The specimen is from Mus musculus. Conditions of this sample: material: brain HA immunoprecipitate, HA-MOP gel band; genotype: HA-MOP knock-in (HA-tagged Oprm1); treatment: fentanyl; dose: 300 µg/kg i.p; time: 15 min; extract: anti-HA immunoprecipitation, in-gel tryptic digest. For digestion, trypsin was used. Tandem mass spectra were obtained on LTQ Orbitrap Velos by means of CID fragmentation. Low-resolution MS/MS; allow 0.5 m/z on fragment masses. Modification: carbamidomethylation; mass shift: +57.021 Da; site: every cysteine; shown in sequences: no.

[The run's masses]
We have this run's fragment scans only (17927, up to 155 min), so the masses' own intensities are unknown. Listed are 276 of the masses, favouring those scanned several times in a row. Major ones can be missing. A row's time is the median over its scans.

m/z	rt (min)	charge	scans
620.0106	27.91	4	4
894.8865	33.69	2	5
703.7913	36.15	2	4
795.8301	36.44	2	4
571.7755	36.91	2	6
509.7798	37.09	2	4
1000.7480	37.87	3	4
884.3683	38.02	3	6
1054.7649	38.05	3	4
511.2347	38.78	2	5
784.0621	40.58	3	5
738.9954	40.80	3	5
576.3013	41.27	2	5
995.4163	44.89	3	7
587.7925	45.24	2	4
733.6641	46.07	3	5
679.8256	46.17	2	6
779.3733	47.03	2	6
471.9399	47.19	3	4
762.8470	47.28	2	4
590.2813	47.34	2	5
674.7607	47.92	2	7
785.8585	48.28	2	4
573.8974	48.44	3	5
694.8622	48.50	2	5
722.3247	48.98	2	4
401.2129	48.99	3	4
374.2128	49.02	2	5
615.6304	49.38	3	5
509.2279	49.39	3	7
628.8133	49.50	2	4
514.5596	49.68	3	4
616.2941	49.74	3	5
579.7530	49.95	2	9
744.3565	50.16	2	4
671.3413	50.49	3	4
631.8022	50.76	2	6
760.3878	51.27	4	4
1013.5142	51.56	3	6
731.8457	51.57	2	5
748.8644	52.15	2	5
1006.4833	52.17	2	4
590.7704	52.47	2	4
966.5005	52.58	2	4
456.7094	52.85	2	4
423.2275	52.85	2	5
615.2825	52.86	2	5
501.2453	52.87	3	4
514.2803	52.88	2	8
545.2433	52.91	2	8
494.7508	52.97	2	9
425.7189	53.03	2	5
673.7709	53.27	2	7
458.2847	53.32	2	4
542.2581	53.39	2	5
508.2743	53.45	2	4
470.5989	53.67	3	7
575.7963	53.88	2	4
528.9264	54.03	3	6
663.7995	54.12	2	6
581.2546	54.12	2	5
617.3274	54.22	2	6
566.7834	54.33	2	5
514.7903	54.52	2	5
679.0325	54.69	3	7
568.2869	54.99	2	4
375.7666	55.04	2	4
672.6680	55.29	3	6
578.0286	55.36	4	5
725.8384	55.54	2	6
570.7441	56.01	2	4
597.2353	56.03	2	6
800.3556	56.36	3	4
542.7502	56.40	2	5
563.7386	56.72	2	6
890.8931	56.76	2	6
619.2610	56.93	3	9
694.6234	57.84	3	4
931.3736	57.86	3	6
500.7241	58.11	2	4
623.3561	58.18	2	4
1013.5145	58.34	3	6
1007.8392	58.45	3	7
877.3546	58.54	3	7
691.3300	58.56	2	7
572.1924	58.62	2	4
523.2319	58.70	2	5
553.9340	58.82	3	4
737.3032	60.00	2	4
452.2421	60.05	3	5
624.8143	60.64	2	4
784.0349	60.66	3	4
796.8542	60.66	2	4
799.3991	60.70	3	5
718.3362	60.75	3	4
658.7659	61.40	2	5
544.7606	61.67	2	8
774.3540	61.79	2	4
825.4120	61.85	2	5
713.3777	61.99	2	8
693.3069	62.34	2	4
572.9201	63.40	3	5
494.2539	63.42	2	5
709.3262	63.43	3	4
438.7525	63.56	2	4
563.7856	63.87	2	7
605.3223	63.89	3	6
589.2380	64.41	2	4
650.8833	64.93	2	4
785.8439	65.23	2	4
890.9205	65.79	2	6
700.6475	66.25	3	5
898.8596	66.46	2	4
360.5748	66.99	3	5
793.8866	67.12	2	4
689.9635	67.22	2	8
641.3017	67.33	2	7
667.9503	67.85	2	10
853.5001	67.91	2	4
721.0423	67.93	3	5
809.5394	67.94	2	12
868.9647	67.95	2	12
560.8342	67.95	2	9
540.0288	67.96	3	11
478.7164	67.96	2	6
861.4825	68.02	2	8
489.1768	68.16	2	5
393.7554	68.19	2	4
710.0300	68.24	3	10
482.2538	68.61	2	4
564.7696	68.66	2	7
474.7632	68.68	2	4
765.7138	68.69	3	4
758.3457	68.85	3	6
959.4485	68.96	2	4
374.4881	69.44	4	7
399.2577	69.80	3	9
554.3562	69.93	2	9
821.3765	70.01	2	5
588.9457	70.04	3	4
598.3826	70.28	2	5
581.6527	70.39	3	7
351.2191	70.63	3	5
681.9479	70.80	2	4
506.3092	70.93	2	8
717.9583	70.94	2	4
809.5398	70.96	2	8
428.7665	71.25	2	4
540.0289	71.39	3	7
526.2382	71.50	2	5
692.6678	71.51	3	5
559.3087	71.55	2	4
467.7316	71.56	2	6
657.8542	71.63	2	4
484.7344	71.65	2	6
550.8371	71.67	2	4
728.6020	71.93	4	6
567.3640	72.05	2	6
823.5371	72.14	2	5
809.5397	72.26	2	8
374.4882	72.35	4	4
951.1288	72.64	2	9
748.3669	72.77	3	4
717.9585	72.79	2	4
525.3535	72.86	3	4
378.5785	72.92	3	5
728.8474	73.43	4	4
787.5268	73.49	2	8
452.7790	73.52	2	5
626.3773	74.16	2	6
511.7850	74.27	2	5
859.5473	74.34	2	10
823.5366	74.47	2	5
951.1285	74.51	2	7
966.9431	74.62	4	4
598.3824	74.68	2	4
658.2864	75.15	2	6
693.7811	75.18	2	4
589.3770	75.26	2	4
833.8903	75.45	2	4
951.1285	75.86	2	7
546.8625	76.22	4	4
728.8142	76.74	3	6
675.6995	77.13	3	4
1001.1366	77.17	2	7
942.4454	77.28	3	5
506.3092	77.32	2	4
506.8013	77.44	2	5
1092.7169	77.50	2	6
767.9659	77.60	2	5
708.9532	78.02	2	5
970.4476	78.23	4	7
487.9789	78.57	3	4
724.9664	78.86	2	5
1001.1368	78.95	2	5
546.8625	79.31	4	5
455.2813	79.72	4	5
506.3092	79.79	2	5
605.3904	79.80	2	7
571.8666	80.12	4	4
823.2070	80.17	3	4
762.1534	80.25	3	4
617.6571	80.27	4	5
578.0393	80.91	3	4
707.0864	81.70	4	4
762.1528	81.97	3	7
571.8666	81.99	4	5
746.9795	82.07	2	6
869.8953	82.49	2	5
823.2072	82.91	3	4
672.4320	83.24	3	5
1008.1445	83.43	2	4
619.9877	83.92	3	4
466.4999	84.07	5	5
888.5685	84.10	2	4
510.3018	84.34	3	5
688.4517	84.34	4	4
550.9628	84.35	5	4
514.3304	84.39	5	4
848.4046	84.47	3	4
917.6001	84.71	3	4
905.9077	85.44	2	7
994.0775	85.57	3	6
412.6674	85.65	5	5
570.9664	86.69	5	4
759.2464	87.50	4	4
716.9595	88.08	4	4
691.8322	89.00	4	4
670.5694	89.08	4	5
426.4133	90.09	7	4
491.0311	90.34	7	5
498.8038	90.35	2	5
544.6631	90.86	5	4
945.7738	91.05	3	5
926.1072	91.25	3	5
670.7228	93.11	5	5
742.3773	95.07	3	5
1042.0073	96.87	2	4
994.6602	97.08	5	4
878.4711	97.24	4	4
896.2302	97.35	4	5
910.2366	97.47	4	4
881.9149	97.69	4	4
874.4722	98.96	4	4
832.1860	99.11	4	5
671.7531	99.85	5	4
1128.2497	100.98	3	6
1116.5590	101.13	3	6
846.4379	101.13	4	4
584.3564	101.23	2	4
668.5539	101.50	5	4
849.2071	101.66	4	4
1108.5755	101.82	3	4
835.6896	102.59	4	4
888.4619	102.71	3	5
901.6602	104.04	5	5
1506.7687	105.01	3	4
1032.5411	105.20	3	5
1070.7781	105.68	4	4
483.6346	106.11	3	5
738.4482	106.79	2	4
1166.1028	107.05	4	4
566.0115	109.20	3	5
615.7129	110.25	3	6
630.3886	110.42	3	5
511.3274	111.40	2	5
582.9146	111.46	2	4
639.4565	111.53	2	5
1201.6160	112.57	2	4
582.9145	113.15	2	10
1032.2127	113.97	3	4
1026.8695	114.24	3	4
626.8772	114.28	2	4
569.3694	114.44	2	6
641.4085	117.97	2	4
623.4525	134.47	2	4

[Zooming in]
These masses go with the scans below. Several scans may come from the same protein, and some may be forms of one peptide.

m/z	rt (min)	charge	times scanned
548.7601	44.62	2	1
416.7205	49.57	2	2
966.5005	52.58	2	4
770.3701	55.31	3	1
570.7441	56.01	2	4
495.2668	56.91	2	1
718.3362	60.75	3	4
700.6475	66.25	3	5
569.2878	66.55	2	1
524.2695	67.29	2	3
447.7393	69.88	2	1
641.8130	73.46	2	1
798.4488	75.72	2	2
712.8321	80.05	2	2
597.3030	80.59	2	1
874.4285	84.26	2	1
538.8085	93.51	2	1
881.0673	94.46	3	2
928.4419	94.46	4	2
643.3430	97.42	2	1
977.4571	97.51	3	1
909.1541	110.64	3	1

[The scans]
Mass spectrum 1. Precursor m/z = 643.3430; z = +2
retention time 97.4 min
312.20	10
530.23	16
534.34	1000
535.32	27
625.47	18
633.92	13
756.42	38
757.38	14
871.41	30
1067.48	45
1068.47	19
Fragment ions:
m/z 871.41: y7
m/z 1067.48: y9
m/z 534.34: y9^2
m/z 1068.47: y9 isotope
Peptide candidates:
1. AFPVDPELLER (very likely, 90%)
Protein: Embryonal Fyn-associated substrate (Efs, Q64355)

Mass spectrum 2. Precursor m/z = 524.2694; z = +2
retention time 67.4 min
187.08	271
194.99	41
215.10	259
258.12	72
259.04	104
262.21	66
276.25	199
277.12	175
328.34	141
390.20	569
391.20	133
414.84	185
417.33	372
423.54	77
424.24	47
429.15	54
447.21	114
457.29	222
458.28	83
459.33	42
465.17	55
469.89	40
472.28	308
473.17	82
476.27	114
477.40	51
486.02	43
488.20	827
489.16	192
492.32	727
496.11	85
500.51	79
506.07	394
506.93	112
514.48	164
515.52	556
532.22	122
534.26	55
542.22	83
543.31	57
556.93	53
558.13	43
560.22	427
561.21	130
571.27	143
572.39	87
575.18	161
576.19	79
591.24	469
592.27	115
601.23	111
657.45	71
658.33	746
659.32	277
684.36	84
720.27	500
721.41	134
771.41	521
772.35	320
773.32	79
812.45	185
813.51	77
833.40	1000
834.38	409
Fragment ions:
m/z 262.21: y2
m/z 492.32: y4
m/z 591.24: y5
m/z 720.27: y6
m/z 328.34: b3
m/z 457.29: b4
m/z 657.45: b6
m/z 429.15: a4
m/z 515.52: p-18^2
m/z 458.28: b4 isotope
m/z 592.27: y5 isotope
m/z 721.41: y6 isotope
Peptide candidates:
1. EVVEVTESR (near certain, 99%)
Protein: Ubiquitin carboxyl-terminal hydrolase BAP1 (Bap1, Q99PU7)

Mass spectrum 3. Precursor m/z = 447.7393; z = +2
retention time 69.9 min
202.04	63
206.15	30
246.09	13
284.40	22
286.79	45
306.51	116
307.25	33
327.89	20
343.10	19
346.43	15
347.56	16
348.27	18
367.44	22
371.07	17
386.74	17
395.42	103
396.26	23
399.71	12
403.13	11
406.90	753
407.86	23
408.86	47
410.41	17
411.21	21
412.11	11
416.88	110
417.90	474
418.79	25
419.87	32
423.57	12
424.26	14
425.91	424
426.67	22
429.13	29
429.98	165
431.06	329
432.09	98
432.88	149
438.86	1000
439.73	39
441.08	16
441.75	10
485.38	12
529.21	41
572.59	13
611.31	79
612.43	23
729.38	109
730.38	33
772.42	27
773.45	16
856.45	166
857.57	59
Fragment ions: no assignments
Peptide candidates: not identified

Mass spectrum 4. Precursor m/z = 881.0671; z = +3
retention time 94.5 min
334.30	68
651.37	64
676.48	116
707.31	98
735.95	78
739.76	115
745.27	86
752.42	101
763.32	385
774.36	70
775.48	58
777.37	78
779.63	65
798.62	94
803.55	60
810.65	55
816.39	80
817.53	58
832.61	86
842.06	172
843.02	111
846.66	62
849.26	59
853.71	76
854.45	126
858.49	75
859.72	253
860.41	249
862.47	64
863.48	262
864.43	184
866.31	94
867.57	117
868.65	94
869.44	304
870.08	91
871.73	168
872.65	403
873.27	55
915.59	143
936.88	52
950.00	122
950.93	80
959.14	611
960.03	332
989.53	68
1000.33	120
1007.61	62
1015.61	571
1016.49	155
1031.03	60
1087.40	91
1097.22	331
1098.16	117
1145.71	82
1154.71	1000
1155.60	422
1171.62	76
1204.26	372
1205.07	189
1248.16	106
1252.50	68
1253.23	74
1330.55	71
Fragment ions:
m/z 651.37: y5
m/z 752.42: y6
m/z 1171.62: y9
m/z 763.32: y12^2
m/z 798.62: y13^2
m/z 842.06: y14^2
m/z 915.59: y15^2
m/z 959.14: y16^2
m/z 1015.61: y17^2
m/z 1097.22: y18^2
m/z 1154.71: y19^2
m/z 1204.26: y20^2
m/z 334.30: b3
m/z 735.95: b13^2
m/z 862.47: y7-18
m/z 863.48: y7-17
m/z 950.00: y16-18^2
m/z 1145.71: y19-18^2
m/z 707.31: b6-18
m/z 872.65: b15-18^2
m/z 864.43: y7-17 isotope
Peptide candidates:
1. M[Oxidation]SVDYISFSAHTDYQQTSEFIR (near certain, 99%)
Protein: Cleavage and polyadenylation specificity factor subunit 3 (Cpsf3, Q9QXK7)

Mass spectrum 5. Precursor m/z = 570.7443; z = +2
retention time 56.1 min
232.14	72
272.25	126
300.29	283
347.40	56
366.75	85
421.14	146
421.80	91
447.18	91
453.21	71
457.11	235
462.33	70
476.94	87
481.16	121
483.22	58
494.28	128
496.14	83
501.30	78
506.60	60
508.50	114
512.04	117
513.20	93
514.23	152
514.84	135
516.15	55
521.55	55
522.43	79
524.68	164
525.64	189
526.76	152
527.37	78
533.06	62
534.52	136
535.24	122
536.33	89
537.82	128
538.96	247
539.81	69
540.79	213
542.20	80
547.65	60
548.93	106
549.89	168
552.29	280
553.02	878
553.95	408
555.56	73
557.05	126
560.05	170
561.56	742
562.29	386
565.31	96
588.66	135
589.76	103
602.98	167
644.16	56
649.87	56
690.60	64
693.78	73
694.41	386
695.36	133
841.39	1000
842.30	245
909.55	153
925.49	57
Fragment ions:
m/z 232.14: y2
m/z 347.40: y3
m/z 494.28: y4
m/z 565.31: y5
m/z 694.41: y6
m/z 841.39: y7
m/z 300.29: b2
m/z 447.18: b3
m/z 909.55: b7
m/z 272.25: a2
m/z 561.56: p-18^2
m/z 695.36: y6 isotope
m/z 842.30: y7 isotope
Peptide candidates:
1. LWM[Oxidation]EAM[Oxidation]DGR (near certain, 99%)
Protein: Rho GTPase-activating protein 26 (Arhgap26, Q6ZQ82)

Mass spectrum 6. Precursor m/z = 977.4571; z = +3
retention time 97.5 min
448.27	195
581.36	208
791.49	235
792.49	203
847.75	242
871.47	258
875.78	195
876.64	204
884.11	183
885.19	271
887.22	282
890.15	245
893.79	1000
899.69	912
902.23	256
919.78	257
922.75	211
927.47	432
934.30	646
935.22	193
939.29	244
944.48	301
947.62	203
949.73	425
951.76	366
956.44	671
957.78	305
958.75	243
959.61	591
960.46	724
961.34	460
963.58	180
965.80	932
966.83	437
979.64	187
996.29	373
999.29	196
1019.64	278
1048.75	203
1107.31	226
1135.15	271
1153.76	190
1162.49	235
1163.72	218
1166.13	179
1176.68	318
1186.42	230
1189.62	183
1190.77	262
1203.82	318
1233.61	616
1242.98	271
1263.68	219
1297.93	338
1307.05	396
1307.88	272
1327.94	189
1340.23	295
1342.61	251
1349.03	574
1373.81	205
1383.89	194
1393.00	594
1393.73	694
Fragment ions:
m/z 448.27: y4
m/z 791.49: y7
m/z 1019.64: y9
m/z 1162.49: y10
m/z 1263.68: y11
m/z 939.29: y16^2
m/z 1349.03: y23^2
m/z 899.69: y23^3
m/z 885.19: b15^2
m/z 956.44: b16^2
m/z 1135.15: b19^2
m/z 1307.05: b22^2
m/z 1393.00: b24^2
m/z 947.62: b16-18^2
m/z 1176.68: b20-18^2
Peptide candidates:
1. SFPAYYTSHVQEEQTE[Methyl]VEETIEATK (toss-up, 40%)
2. SFPAYYTSHVQEEQTEVE[Methyl]ETIEATK (toss-up, 40%)
3. SFPAYYTSHVQEEQTEVEE[Methyl]TIEATK (long shot, 5%)
Protein: Neurofilament light polypeptide (Nefl, P08551)

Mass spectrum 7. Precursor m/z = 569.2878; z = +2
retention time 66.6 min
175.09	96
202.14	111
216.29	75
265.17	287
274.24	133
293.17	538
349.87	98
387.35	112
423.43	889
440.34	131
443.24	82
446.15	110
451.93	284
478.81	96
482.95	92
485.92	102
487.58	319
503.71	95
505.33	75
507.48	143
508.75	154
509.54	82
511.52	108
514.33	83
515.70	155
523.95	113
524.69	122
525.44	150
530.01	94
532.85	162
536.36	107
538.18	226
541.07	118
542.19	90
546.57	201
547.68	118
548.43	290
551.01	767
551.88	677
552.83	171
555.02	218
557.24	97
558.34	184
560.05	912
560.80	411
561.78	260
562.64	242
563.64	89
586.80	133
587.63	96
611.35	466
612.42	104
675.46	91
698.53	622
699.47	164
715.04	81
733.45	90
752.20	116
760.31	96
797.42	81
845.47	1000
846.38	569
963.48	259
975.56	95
Fragment ions:
m/z 175.09: y1
m/z 274.24: y2
m/z 387.35: y3
m/z 611.35: y5
m/z 698.53: y6
m/z 349.87: y6^2
m/z 845.47: y7
m/z 423.43: y7^2
m/z 487.58: y8^2
m/z 293.17: b2
m/z 440.34: b3
m/z 963.48: b8
m/z 265.17: a2
m/z 560.05: p-18^2
m/z 612.42: y5 isotope
m/z 699.47: y6 isotope
m/z 846.38: y7 isotope
Peptide candidates:
1. YEFSSHIVR (near certain, 99%)
Protein: Zinc finger protein Eos (Ikzf4, Q8C208) (or a close relative)

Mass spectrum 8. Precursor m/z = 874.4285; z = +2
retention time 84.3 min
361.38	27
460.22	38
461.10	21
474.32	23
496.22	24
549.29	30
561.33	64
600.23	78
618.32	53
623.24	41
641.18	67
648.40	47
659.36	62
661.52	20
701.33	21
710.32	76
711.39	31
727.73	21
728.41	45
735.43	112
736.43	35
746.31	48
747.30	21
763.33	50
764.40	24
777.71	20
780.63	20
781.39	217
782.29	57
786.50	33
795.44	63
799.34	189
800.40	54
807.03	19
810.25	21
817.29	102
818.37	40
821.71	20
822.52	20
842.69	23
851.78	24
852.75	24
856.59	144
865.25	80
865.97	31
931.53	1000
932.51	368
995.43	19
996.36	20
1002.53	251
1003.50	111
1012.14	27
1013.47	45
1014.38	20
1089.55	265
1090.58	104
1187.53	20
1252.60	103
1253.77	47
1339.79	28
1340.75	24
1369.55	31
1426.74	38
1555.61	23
Fragment ions:
m/z 474.32: y4
m/z 561.33: y5
m/z 648.40: y6
m/z 735.43: y7
m/z 931.53: y9
m/z 1002.53: y10
m/z 1089.55: y11
m/z 1252.60: y12
m/z 1339.79: y13
m/z 1426.74: y14
m/z 795.44: y15^2
m/z 496.22: b5
m/z 659.36: b6
m/z 746.31: b7
m/z 817.29: b8
m/z 1013.47: b10
m/z 1187.53: b12
m/z 641.18: b6-18
m/z 728.41: b7-18
m/z 799.34: b8-18
m/z 995.43: b10-18
m/z 1369.55: b14-18
m/z 736.43: y7 isotope
m/z 747.30: b7 isotope
m/z 800.40: b8-18 isotope
m/z 818.37: b8 isotope
m/z 932.51: y9 isotope
m/z 1003.50: y10 isotope
m/z 1014.38: b10 isotope
m/z 1090.58: y11 isotope
m/z 1253.77: y12 isotope
m/z 1340.75: y13 isotope
Peptide candidates:
1. SAYSSYSAPVSSSLSVR (near certain, 99%)
Protein: Neurofilament light polypeptide (Nefl, P08551)

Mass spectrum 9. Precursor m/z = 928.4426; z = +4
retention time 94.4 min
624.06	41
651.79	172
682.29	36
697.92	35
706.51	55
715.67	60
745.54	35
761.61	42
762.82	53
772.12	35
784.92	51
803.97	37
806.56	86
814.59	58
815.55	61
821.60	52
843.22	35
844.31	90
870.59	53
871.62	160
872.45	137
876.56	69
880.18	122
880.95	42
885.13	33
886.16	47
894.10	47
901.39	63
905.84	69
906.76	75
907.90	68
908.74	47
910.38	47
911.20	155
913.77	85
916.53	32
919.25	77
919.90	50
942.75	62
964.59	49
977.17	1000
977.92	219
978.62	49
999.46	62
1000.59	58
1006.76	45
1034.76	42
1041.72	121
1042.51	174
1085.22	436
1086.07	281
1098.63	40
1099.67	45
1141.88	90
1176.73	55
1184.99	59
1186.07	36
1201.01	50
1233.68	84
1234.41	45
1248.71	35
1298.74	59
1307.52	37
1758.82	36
Fragment ions:
m/z 977.17: y19^2
m/z 651.79: y19^3
m/z 1041.72: y20^2
m/z 1085.22: y21^2
m/z 1184.99: y23^2
m/z 999.46: b9
m/z 1098.63: b10
m/z 815.55: b15^2
m/z 1758.82: b16
m/z 880.18: b16^2
m/z 1042.51: b29^3
m/z 1233.68: y24-18^2
m/z 806.56: b15-18^2
m/z 1141.88: y22^2 or b33^3
Peptide candidates:
1. LLDKDDSVIVEDSLSEPLGYCDGSGPEPHSPGGIR (very likely, 90%)
Protein: Zinc finger protein Eos (Ikzf4, Q8C208)

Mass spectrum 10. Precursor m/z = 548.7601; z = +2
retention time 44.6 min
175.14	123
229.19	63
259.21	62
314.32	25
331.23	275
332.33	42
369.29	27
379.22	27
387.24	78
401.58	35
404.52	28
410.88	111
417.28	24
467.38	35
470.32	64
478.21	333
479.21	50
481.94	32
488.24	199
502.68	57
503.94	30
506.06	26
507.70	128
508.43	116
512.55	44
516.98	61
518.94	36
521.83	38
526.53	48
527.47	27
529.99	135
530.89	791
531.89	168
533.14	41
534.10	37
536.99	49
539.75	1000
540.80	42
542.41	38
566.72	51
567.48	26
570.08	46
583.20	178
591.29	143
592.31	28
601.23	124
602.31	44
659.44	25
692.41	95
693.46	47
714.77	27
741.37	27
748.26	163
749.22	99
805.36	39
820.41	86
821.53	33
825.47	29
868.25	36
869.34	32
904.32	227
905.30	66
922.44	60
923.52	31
Fragment ions:
m/z 175.14: y1
m/z 331.23: y3
m/z 478.21: y4
m/z 591.29: y5
m/z 692.41: y6
m/z 820.41: y7
m/z 410.88: y7^2
m/z 922.44: b8
m/z 488.24: b4-18
m/z 601.23: b5-18
m/z 748.26: b6-18
m/z 805.36: b7-18
m/z 904.32: b8-18
m/z 539.75: p-18^2
m/z 479.21: y4 isotope
m/z 592.31: y5 isotope
m/z 693.46: y6 isotope
m/z 749.22: b6-18 isotope
m/z 821.53: y7 isotope
m/z 923.52: b8 isotope
Peptide candidates:
1. EM[Oxidation]QTLM[Oxidation]GVR (near certain, 99%)
Protein: SH2 domain-containing protein 3C (Sh2d3c, Q9QZS8)

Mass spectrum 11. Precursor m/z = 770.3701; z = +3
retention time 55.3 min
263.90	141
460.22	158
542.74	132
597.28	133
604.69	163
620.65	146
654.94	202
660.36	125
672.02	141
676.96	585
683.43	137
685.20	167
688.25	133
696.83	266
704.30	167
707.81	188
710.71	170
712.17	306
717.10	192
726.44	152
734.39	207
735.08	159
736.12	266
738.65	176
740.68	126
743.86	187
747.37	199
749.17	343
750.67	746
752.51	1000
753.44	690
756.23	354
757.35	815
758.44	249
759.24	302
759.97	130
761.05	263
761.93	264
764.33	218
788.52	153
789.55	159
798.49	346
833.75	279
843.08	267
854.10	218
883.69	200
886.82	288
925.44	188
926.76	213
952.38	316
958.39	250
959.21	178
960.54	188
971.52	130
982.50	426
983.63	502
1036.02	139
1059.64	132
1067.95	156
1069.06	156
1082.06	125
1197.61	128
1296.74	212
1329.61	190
Fragment ions:
m/z 660.36: y6
m/z 757.35: y7
m/z 982.50: y9
m/z 1197.61: y11
m/z 756.23: y14^2
m/z 925.44: y17^2
m/z 460.22: b4
m/z 685.20: b6
m/z 798.49: b7
m/z 958.39: b8
m/z 542.74: y10^2 or y15^3
m/z 1067.95: b20^2 or y20-18^2
m/z 758.44: y7 isotope
m/z 959.21: b8 isotope
Peptide candidates:
1. RSSEPQLCPGNTPKPPGESDR (near certain, 99%)
Protein: SH2 domain-containing protein 3C (Sh2d3c, Q9QZS8)

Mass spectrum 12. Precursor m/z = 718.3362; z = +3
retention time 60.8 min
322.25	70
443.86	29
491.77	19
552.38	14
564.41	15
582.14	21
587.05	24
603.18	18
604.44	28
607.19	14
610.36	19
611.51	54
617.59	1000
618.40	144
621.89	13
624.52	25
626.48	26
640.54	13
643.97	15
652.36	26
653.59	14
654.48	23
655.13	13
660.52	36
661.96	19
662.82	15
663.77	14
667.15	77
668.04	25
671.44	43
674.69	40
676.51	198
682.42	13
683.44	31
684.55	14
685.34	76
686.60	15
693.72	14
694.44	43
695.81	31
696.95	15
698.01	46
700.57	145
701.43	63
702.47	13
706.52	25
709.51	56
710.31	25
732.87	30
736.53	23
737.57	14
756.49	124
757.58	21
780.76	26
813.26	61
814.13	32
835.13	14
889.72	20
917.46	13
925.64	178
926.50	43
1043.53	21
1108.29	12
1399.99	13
Fragment ions:
m/z 676.51: y13^2
m/z 756.49: y14^2
m/z 925.64: y17^2
m/z 617.59: y17^3
Peptide candidates:
1. SSEPQLCPGNTPKPPGESDR (very likely, 90%)
Protein: SH2 domain-containing protein 3C (Sh2d3c, Q9QZS8)

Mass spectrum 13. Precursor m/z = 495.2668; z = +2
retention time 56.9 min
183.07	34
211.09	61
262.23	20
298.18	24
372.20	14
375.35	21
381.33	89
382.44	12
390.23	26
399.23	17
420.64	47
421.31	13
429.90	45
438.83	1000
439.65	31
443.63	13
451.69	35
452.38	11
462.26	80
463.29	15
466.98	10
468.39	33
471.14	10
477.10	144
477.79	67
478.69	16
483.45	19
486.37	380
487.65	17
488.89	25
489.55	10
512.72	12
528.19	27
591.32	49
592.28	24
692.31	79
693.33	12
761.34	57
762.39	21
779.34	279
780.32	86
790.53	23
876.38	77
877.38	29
Fragment ions:
m/z 262.23: y2
m/z 462.26: y4
m/z 591.32: y5
m/z 692.31: y6
m/z 779.34: y7
m/z 390.23: y7^2
m/z 876.38: y8
m/z 438.83: y8^2
m/z 211.09: b2
m/z 298.18: b3
m/z 399.23: b4
m/z 528.19: b5
m/z 761.34: y7-18
m/z 381.33: y7-18^2
m/z 183.07: a2
m/z 486.37: p-18^2
m/z 463.29: y4 isotope
m/z 592.28: y5 isotope
m/z 693.33: y6 isotope
m/z 780.32: y7 isotope
m/z 877.38: y8 isotope
Peptide candidates:
1. LPSTESLSR (near certain, 99%)
Protein: Embryonal Fyn-associated substrate (Efs, Q64355)

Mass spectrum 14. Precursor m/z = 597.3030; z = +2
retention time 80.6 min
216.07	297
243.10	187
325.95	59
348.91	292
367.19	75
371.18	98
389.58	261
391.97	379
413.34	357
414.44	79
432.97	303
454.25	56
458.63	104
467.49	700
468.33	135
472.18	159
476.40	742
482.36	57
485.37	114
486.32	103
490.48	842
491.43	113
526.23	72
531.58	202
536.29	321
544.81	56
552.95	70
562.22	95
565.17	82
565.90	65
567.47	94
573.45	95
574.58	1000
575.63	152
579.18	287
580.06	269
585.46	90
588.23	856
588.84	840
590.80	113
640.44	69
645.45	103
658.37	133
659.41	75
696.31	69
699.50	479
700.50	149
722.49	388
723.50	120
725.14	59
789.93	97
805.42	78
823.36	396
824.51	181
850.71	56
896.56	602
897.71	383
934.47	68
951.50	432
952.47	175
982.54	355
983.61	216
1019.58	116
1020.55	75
Fragment ions:
m/z 536.29: y4
m/z 722.49: y5
m/z 823.36: y6
m/z 951.50: y7
m/z 476.40: y7^2
m/z 243.10: b2
m/z 371.18: b3
m/z 472.18: b4
m/z 658.37: b5
m/z 1019.58: b8
m/z 934.47: y7-17
m/z 454.25: b4-18
m/z 640.44: b5-18
m/z 588.23: p-18^2
m/z 659.41: b5 isotope
m/z 723.50: y5 isotope
m/z 824.51: y6 isotope
m/z 952.47: y7 isotope
m/z 1020.55: b8 isotope
Peptide candidates:
1. LEQTWM[Oxidation]TLR (near certain, 99%)
Protein: SH2 domain-containing protein 3C (Sh2d3c, Q9QZS8)

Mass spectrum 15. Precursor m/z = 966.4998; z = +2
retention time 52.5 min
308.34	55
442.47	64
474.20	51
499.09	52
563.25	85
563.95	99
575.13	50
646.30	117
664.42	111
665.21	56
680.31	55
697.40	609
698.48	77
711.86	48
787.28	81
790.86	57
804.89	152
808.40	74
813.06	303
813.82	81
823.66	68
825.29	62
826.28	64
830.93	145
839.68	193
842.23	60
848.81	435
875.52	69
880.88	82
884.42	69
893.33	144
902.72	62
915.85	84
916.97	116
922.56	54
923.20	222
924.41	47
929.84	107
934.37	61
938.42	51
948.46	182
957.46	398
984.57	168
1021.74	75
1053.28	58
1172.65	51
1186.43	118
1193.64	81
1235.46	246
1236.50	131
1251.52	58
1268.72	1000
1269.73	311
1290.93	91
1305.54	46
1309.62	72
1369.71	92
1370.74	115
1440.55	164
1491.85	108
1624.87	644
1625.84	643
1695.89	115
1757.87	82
Fragment ions:
m/z 442.47: y4
m/z 697.40: y7
m/z 1268.72: y13
m/z 1369.71: y14
m/z 1624.87: y17
m/z 813.06: y17^2
m/z 1695.89: y18
m/z 848.81: y18^2
m/z 916.97: y19^2
m/z 308.34: b3
m/z 563.25: b6
m/z 664.42: b7
m/z 1757.87: b19
m/z 680.31: y7-17
m/z 808.40: y8-17
m/z 711.86: y15-18^2
m/z 839.68: y18-18^2
m/z 474.20: b5-18
m/z 646.30: b7-18
m/z 957.46: p-18^2
m/z 698.48: y7 isotope
m/z 1269.73: y13 isotope
m/z 1625.84: y17 isotope
Peptide candidates:
1. VHAPSATPSTSAQPASPVAR (near certain, 99%)
Protein: SH2 domain-containing protein 3C (Sh2d3c, Q9QZS8)

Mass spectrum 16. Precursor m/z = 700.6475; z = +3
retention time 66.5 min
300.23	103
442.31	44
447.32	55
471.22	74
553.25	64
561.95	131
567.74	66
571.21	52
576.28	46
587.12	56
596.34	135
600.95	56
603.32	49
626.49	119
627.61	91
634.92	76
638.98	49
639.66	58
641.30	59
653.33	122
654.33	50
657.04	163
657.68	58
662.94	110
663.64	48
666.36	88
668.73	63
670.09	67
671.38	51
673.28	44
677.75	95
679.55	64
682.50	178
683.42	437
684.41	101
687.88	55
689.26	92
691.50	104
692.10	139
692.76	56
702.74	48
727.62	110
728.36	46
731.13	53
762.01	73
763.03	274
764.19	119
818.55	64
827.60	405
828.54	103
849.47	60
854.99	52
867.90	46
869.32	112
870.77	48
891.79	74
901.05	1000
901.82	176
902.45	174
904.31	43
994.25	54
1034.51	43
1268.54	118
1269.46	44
Fragment ions:
m/z 653.33: y5
m/z 849.47: y7
m/z 567.74: y9^2
m/z 596.34: y10^2
m/z 727.62: y12^2
m/z 763.03: y13^2
m/z 827.60: y14^2
m/z 901.05: y15^2
m/z 300.23: b2
m/z 447.32: b3
m/z 576.28: b4
m/z 561.95: b9^2
m/z 626.49: b10^2
m/z 654.33: y5 isotope
Peptide candidates:
1. LWM[Oxidation]EAM[Oxidation]DGREPVYNSNR (near certain, 99%)
Protein: Rho GTPase-activating protein 26 (Arhgap26, Q6ZQ82)

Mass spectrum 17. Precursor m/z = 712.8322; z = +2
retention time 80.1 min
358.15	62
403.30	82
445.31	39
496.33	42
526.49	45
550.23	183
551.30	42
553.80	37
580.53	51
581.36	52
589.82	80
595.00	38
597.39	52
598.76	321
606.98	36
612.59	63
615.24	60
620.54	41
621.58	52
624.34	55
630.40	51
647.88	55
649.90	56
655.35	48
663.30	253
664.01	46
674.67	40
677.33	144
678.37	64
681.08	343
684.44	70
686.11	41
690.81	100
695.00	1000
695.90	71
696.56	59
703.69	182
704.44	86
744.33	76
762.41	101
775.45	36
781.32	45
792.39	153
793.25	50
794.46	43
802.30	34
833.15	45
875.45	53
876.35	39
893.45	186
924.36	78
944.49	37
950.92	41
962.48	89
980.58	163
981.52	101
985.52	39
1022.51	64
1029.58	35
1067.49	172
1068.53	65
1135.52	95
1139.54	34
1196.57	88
Fragment ions:
m/z 403.30: y3
m/z 550.23: y4
m/z 663.30: y5
m/z 792.39: y6
m/z 893.45: y7
m/z 980.58: y8
m/z 1067.49: y9
m/z 1196.57: y10
m/z 598.76: y10^2
m/z 655.35: y11^2
m/z 358.15: b3
m/z 445.31: b4
m/z 762.41: b7
m/z 1022.51: b9
m/z 1135.52: b10
m/z 775.45: y6-17
m/z 962.48: y8-18
m/z 589.82: y10-18^2
m/z 615.24: b6-18
m/z 744.33: b7-18
m/z 703.69: p-18^2
m/z 551.30: y4 isotope
m/z 793.25: y6 isotope
m/z 981.52: y8 isotope
m/z 1068.53: y9 isotope
Peptide candidates:
1. DIESSTEIM[Oxidation]LDR (near certain, 99%)
Protein: Diacylglycerol kinase beta (Dgkb, Q6NS52)

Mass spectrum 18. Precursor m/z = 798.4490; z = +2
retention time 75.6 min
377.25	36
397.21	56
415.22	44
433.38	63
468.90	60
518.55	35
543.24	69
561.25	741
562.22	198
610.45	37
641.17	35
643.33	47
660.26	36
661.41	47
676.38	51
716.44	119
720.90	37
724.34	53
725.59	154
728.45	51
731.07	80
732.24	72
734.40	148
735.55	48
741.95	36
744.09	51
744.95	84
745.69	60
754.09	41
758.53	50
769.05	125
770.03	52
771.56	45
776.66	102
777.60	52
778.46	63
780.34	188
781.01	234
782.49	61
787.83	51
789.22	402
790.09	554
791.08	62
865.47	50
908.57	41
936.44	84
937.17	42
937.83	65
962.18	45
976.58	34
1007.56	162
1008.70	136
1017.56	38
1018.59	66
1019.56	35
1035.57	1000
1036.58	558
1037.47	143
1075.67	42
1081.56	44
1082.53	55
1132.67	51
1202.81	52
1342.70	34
Fragment ions:
m/z 377.25: y3
m/z 561.25: y5
m/z 660.26: y6
m/z 1342.70: y12
m/z 728.45: b6
m/z 865.47: b7
m/z 936.44: b8
m/z 1035.57: b9
m/z 1132.67: b10
m/z 725.59: b13^2
m/z 543.24: y5-18
m/z 643.33: y6-17
m/z 1017.56: b9-18
m/z 1018.59: b9-17
m/z 716.44: b13-18^2
m/z 1007.56: a9
m/z 789.22: p-18^2
m/z 562.22: y5 isotope
m/z 1019.56: b9-17 isotope
m/z 1036.58: b9 isotope
Peptide candidates:
1. RPLTLFHAVPSTEK (near certain, 99%)
Protein: Rho GTPase-activating protein 26 (Arhgap26, Q6ZQ82)

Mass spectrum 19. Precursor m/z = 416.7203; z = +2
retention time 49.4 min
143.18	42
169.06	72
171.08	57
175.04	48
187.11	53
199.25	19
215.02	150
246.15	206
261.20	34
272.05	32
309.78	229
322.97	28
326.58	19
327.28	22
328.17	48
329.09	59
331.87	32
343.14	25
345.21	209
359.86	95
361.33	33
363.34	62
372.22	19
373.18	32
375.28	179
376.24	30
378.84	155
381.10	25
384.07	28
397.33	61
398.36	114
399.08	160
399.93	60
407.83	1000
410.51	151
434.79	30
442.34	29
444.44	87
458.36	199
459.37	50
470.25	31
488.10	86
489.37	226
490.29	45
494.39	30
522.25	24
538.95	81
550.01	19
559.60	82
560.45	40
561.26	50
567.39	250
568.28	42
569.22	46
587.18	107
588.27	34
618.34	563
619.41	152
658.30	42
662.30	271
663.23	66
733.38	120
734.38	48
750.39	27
Fragment ions:
m/z 175.04: y1
m/z 246.15: y2
m/z 345.21: y3
m/z 458.36: y4
m/z 618.34: y5
m/z 309.78: y5^2
m/z 733.38: y6
m/z 215.02: b2
m/z 375.28: b3
m/z 488.10: b4
m/z 587.18: b5
m/z 658.30: b6
m/z 327.28: y3-18
m/z 328.17: y3-17
m/z 470.25: b4-18
m/z 569.22: b5-18
m/z 187.11: a2
m/z 407.83: p-18^2
m/z 376.24: b3 isotope
m/z 459.37: y4 isotope
m/z 588.27: b5 isotope
m/z 619.41: y5 isotope
m/z 734.38: y6 isotope
Peptide candidates:
1. VDCLVAR (near certain, 99%)
Protein: SH2 domain-containing protein 3C (Sh2d3c, Q9QZS8)

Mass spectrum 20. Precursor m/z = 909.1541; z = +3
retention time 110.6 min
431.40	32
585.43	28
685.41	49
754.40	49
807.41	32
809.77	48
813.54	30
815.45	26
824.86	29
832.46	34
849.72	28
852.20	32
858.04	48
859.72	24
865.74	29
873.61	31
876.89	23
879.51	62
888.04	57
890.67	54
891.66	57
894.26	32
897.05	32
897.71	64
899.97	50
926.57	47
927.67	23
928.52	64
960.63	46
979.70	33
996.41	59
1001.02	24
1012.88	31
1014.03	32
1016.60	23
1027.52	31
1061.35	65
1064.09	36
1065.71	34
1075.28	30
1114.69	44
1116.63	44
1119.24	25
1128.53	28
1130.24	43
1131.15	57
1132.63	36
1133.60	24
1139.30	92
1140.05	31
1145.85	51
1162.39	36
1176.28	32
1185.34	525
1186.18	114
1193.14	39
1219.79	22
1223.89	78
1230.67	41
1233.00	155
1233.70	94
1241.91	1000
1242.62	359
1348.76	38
Fragment ions:
m/z 685.41: y6
m/z 813.54: y7
m/z 960.63: y8
m/z 891.66: y16^2
m/z 1139.30: y21^2
m/z 873.61: b8
m/z 1185.34: b22^2
m/z 1241.91: b23^2
m/z 1027.52: b10-18
m/z 1233.00: b23-18^2
Peptide candidates:
1. TFTVPVVEATSSFNLATFQSQLIPK (very likely, 90%)
Protein: SH2 domain-containing protein 3C (Sh2d3c, Q9QZS8)

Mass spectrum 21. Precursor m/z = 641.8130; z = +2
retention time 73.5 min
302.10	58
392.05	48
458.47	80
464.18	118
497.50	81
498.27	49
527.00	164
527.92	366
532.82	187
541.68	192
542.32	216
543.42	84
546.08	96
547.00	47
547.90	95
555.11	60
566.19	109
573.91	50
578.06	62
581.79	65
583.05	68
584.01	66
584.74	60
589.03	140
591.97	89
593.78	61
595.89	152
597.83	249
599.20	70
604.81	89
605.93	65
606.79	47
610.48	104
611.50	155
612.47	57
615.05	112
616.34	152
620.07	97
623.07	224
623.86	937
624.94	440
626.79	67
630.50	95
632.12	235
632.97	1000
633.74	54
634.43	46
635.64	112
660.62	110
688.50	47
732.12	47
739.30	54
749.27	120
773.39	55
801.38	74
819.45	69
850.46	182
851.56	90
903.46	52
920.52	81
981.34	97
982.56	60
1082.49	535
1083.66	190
Fragment ions:
m/z 464.18: y4
m/z 634.43: y6
m/z 749.27: y7
m/z 850.46: y8
m/z 981.34: y9
m/z 1082.49: y10
m/z 541.68: y10^2
m/z 302.10: b3
m/z 819.45: b8
m/z 920.52: b9
m/z 616.34: y6-18
m/z 801.38: b8-18
m/z 632.97: p-18^2
m/z 851.56: y8 isotope
m/z 1083.66: y10 isotope
Peptide candidates:
1. SITMTDGLTTDK (near certain, 99%)
Protein: SH2 domain-containing protein 3C (Sh2d3c, Q9QZS8)

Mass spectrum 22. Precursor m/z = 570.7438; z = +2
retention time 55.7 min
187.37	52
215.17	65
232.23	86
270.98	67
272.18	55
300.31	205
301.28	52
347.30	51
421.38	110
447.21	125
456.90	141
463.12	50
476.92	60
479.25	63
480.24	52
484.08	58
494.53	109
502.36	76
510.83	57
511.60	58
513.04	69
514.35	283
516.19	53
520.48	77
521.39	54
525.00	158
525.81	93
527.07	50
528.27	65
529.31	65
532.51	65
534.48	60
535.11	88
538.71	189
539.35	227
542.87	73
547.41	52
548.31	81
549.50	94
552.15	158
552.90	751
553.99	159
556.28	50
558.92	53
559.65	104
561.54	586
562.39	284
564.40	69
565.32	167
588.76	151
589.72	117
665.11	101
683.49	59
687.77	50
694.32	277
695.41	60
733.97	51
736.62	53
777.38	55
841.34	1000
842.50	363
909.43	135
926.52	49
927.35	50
Same precursor as scan 5 and at about the same time. Recurring here: that scan's b2, b3, b7, y2, y3, y5, y6 and y7.
Fragment ions:
m/z 232.23: y2
m/z 347.30: y3
m/z 565.32: y5
m/z 694.32: y6
m/z 841.34: y7
m/z 421.38: y7^2
m/z 514.35: y8^2
m/z 300.31: b2
m/z 447.21: b3
m/z 909.43: b7
m/z 215.17: y2-17
m/z 548.31: y5-17 or a4
m/z 561.54: p-18^2
m/z 695.41: y6 isotope
m/z 842.50: y7 isotope
Peptide candidates:
1. LWM[Oxidation]EAM[Oxidation]DGR (near certain, 99%)
Protein: Rho GTPase-activating protein 26 (Arhgap26, Q6ZQ82)

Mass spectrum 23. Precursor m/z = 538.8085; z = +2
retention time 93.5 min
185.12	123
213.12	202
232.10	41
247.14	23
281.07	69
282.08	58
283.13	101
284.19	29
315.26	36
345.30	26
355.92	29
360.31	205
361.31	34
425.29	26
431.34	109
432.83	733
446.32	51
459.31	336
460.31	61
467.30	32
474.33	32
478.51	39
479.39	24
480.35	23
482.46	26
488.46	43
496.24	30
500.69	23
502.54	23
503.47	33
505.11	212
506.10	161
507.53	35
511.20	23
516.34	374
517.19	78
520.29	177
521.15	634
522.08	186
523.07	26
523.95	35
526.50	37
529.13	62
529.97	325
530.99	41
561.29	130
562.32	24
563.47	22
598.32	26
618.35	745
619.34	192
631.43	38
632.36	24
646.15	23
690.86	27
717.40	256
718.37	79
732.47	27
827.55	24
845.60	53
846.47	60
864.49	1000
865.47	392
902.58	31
Fragment ions:
m/z 232.10: y2
m/z 345.30: y3
m/z 446.32: y4
m/z 561.29: y5
m/z 618.35: y6
m/z 717.40: y7
m/z 864.49: y8
m/z 432.83: y8^2
m/z 213.12: b2
m/z 360.31: b3
m/z 459.31: b4
m/z 516.34: b5
m/z 631.43: b6
m/z 732.47: b7
m/z 845.60: b8
m/z 902.58: b9
m/z 846.47: y8-18
m/z 827.55: b8-18
m/z 185.12: a2
m/z 431.34: a4
m/z 529.97: p-18^2
m/z 361.31: b3 isotope
m/z 460.31: b4 isotope
m/z 517.19: b5 isotope
m/z 562.32: y5 isotope
m/z 619.34: y6 isotope
m/z 718.37: y7 isotope
m/z 865.47: y8 isotope
Peptide candidates:
1. LVFVGDTLGR (near certain, 99%)
Protein: Embryonal Fyn-associated substrate (Efs, Q64355)

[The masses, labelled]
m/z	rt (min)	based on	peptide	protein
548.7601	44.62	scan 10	EM[Oxidation]QTLM[Oxidation]GVR	Sh2d3c
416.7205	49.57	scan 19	VDCLVAR	Sh2d3c
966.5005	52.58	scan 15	VHAPSATPSTSAQPASPVAR	Sh2d3c
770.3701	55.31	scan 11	RSSEPQLCPGNTPKPPGESDR	Sh2d3c
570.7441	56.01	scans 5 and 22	LWM[Oxidation]EAM[Oxidation]DGR	Arhgap26
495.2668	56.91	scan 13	LPSTESLSR	Efs
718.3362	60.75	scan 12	SSEPQLCPGNTPKPPGESDR	Sh2d3c
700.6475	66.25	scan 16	LWM[Oxidation]EAM[Oxidation]DGREPVYNSNR	Arhgap26
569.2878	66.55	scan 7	YEFSSHIVR	Ikzf4 (or a close relative)
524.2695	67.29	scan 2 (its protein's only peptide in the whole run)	EVVEVTESR	Bap1 (rests on one peptide)
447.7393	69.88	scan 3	unassigned	-
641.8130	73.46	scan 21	SITMTDGLTTDK	Sh2d3c
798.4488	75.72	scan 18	RPLTLFHAVPSTEK	Arhgap26
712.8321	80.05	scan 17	DIESSTEIM[Oxidation]LDR	Dgkb
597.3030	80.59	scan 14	LEQTWM[Oxidation]TLR	Sh2d3c
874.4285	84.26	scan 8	SAYSSYSAPVSSSLSVR	Nefl
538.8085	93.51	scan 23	LVFVGDTLGR	Efs
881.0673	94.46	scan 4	M[Oxidation]SVDYISFSAHTDYQQTSEFIR	Cpsf3
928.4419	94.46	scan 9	LLDKDDSVIVEDSLSEPLGYCDGSGPEPHSPGGIR	Ikzf4
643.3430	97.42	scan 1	AFPVDPELLER	Efs
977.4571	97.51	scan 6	SFPAYYTSHVQEEQTE[Methyl]VEETIEATK (site uncertain)	Nefl
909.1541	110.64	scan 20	TFTVPVVEATSSFNLATFQSQLIPK	Sh2d3c

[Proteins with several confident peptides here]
- Scans 1, 13 and 23: 3 peptides of Embryonal Fyn-associated substrate (Efs, Q64355). These scans cover residues 295-303, 400-410 and 483-492 of its 560 residues.
- Scans 5, 16, 18 and 22: 3 peptides of Rho GTPase-activating protein 26 (Arhgap26, Q6ZQ82). These scans cover residues 359-375 and 599-612 of its 814 residues.
- Scans 6 and 8: 2 peptides of Neurofilament light polypeptide (Nefl, P08551). These scans cover residues 38-54 and 439-463 of its 543 residues.
- Scans 7 and 9: 2 peptides of Zinc finger protein Eos (Ikzf4, Q8C208). These scans cover residues 119-153 and 572-580 of its 586 residues. 1 of the peptides could also come from a close relative.
- Scans 10, 11, 12, 14, 15, 19, 20 and 21: 8 peptides of SH2 domain-containing protein 3C (Sh2d3c, Q9QZS8). These scans cover residues 354-365, 420-460, 535-559, 591-597, 604-612 and 694-702 of its 854 residues.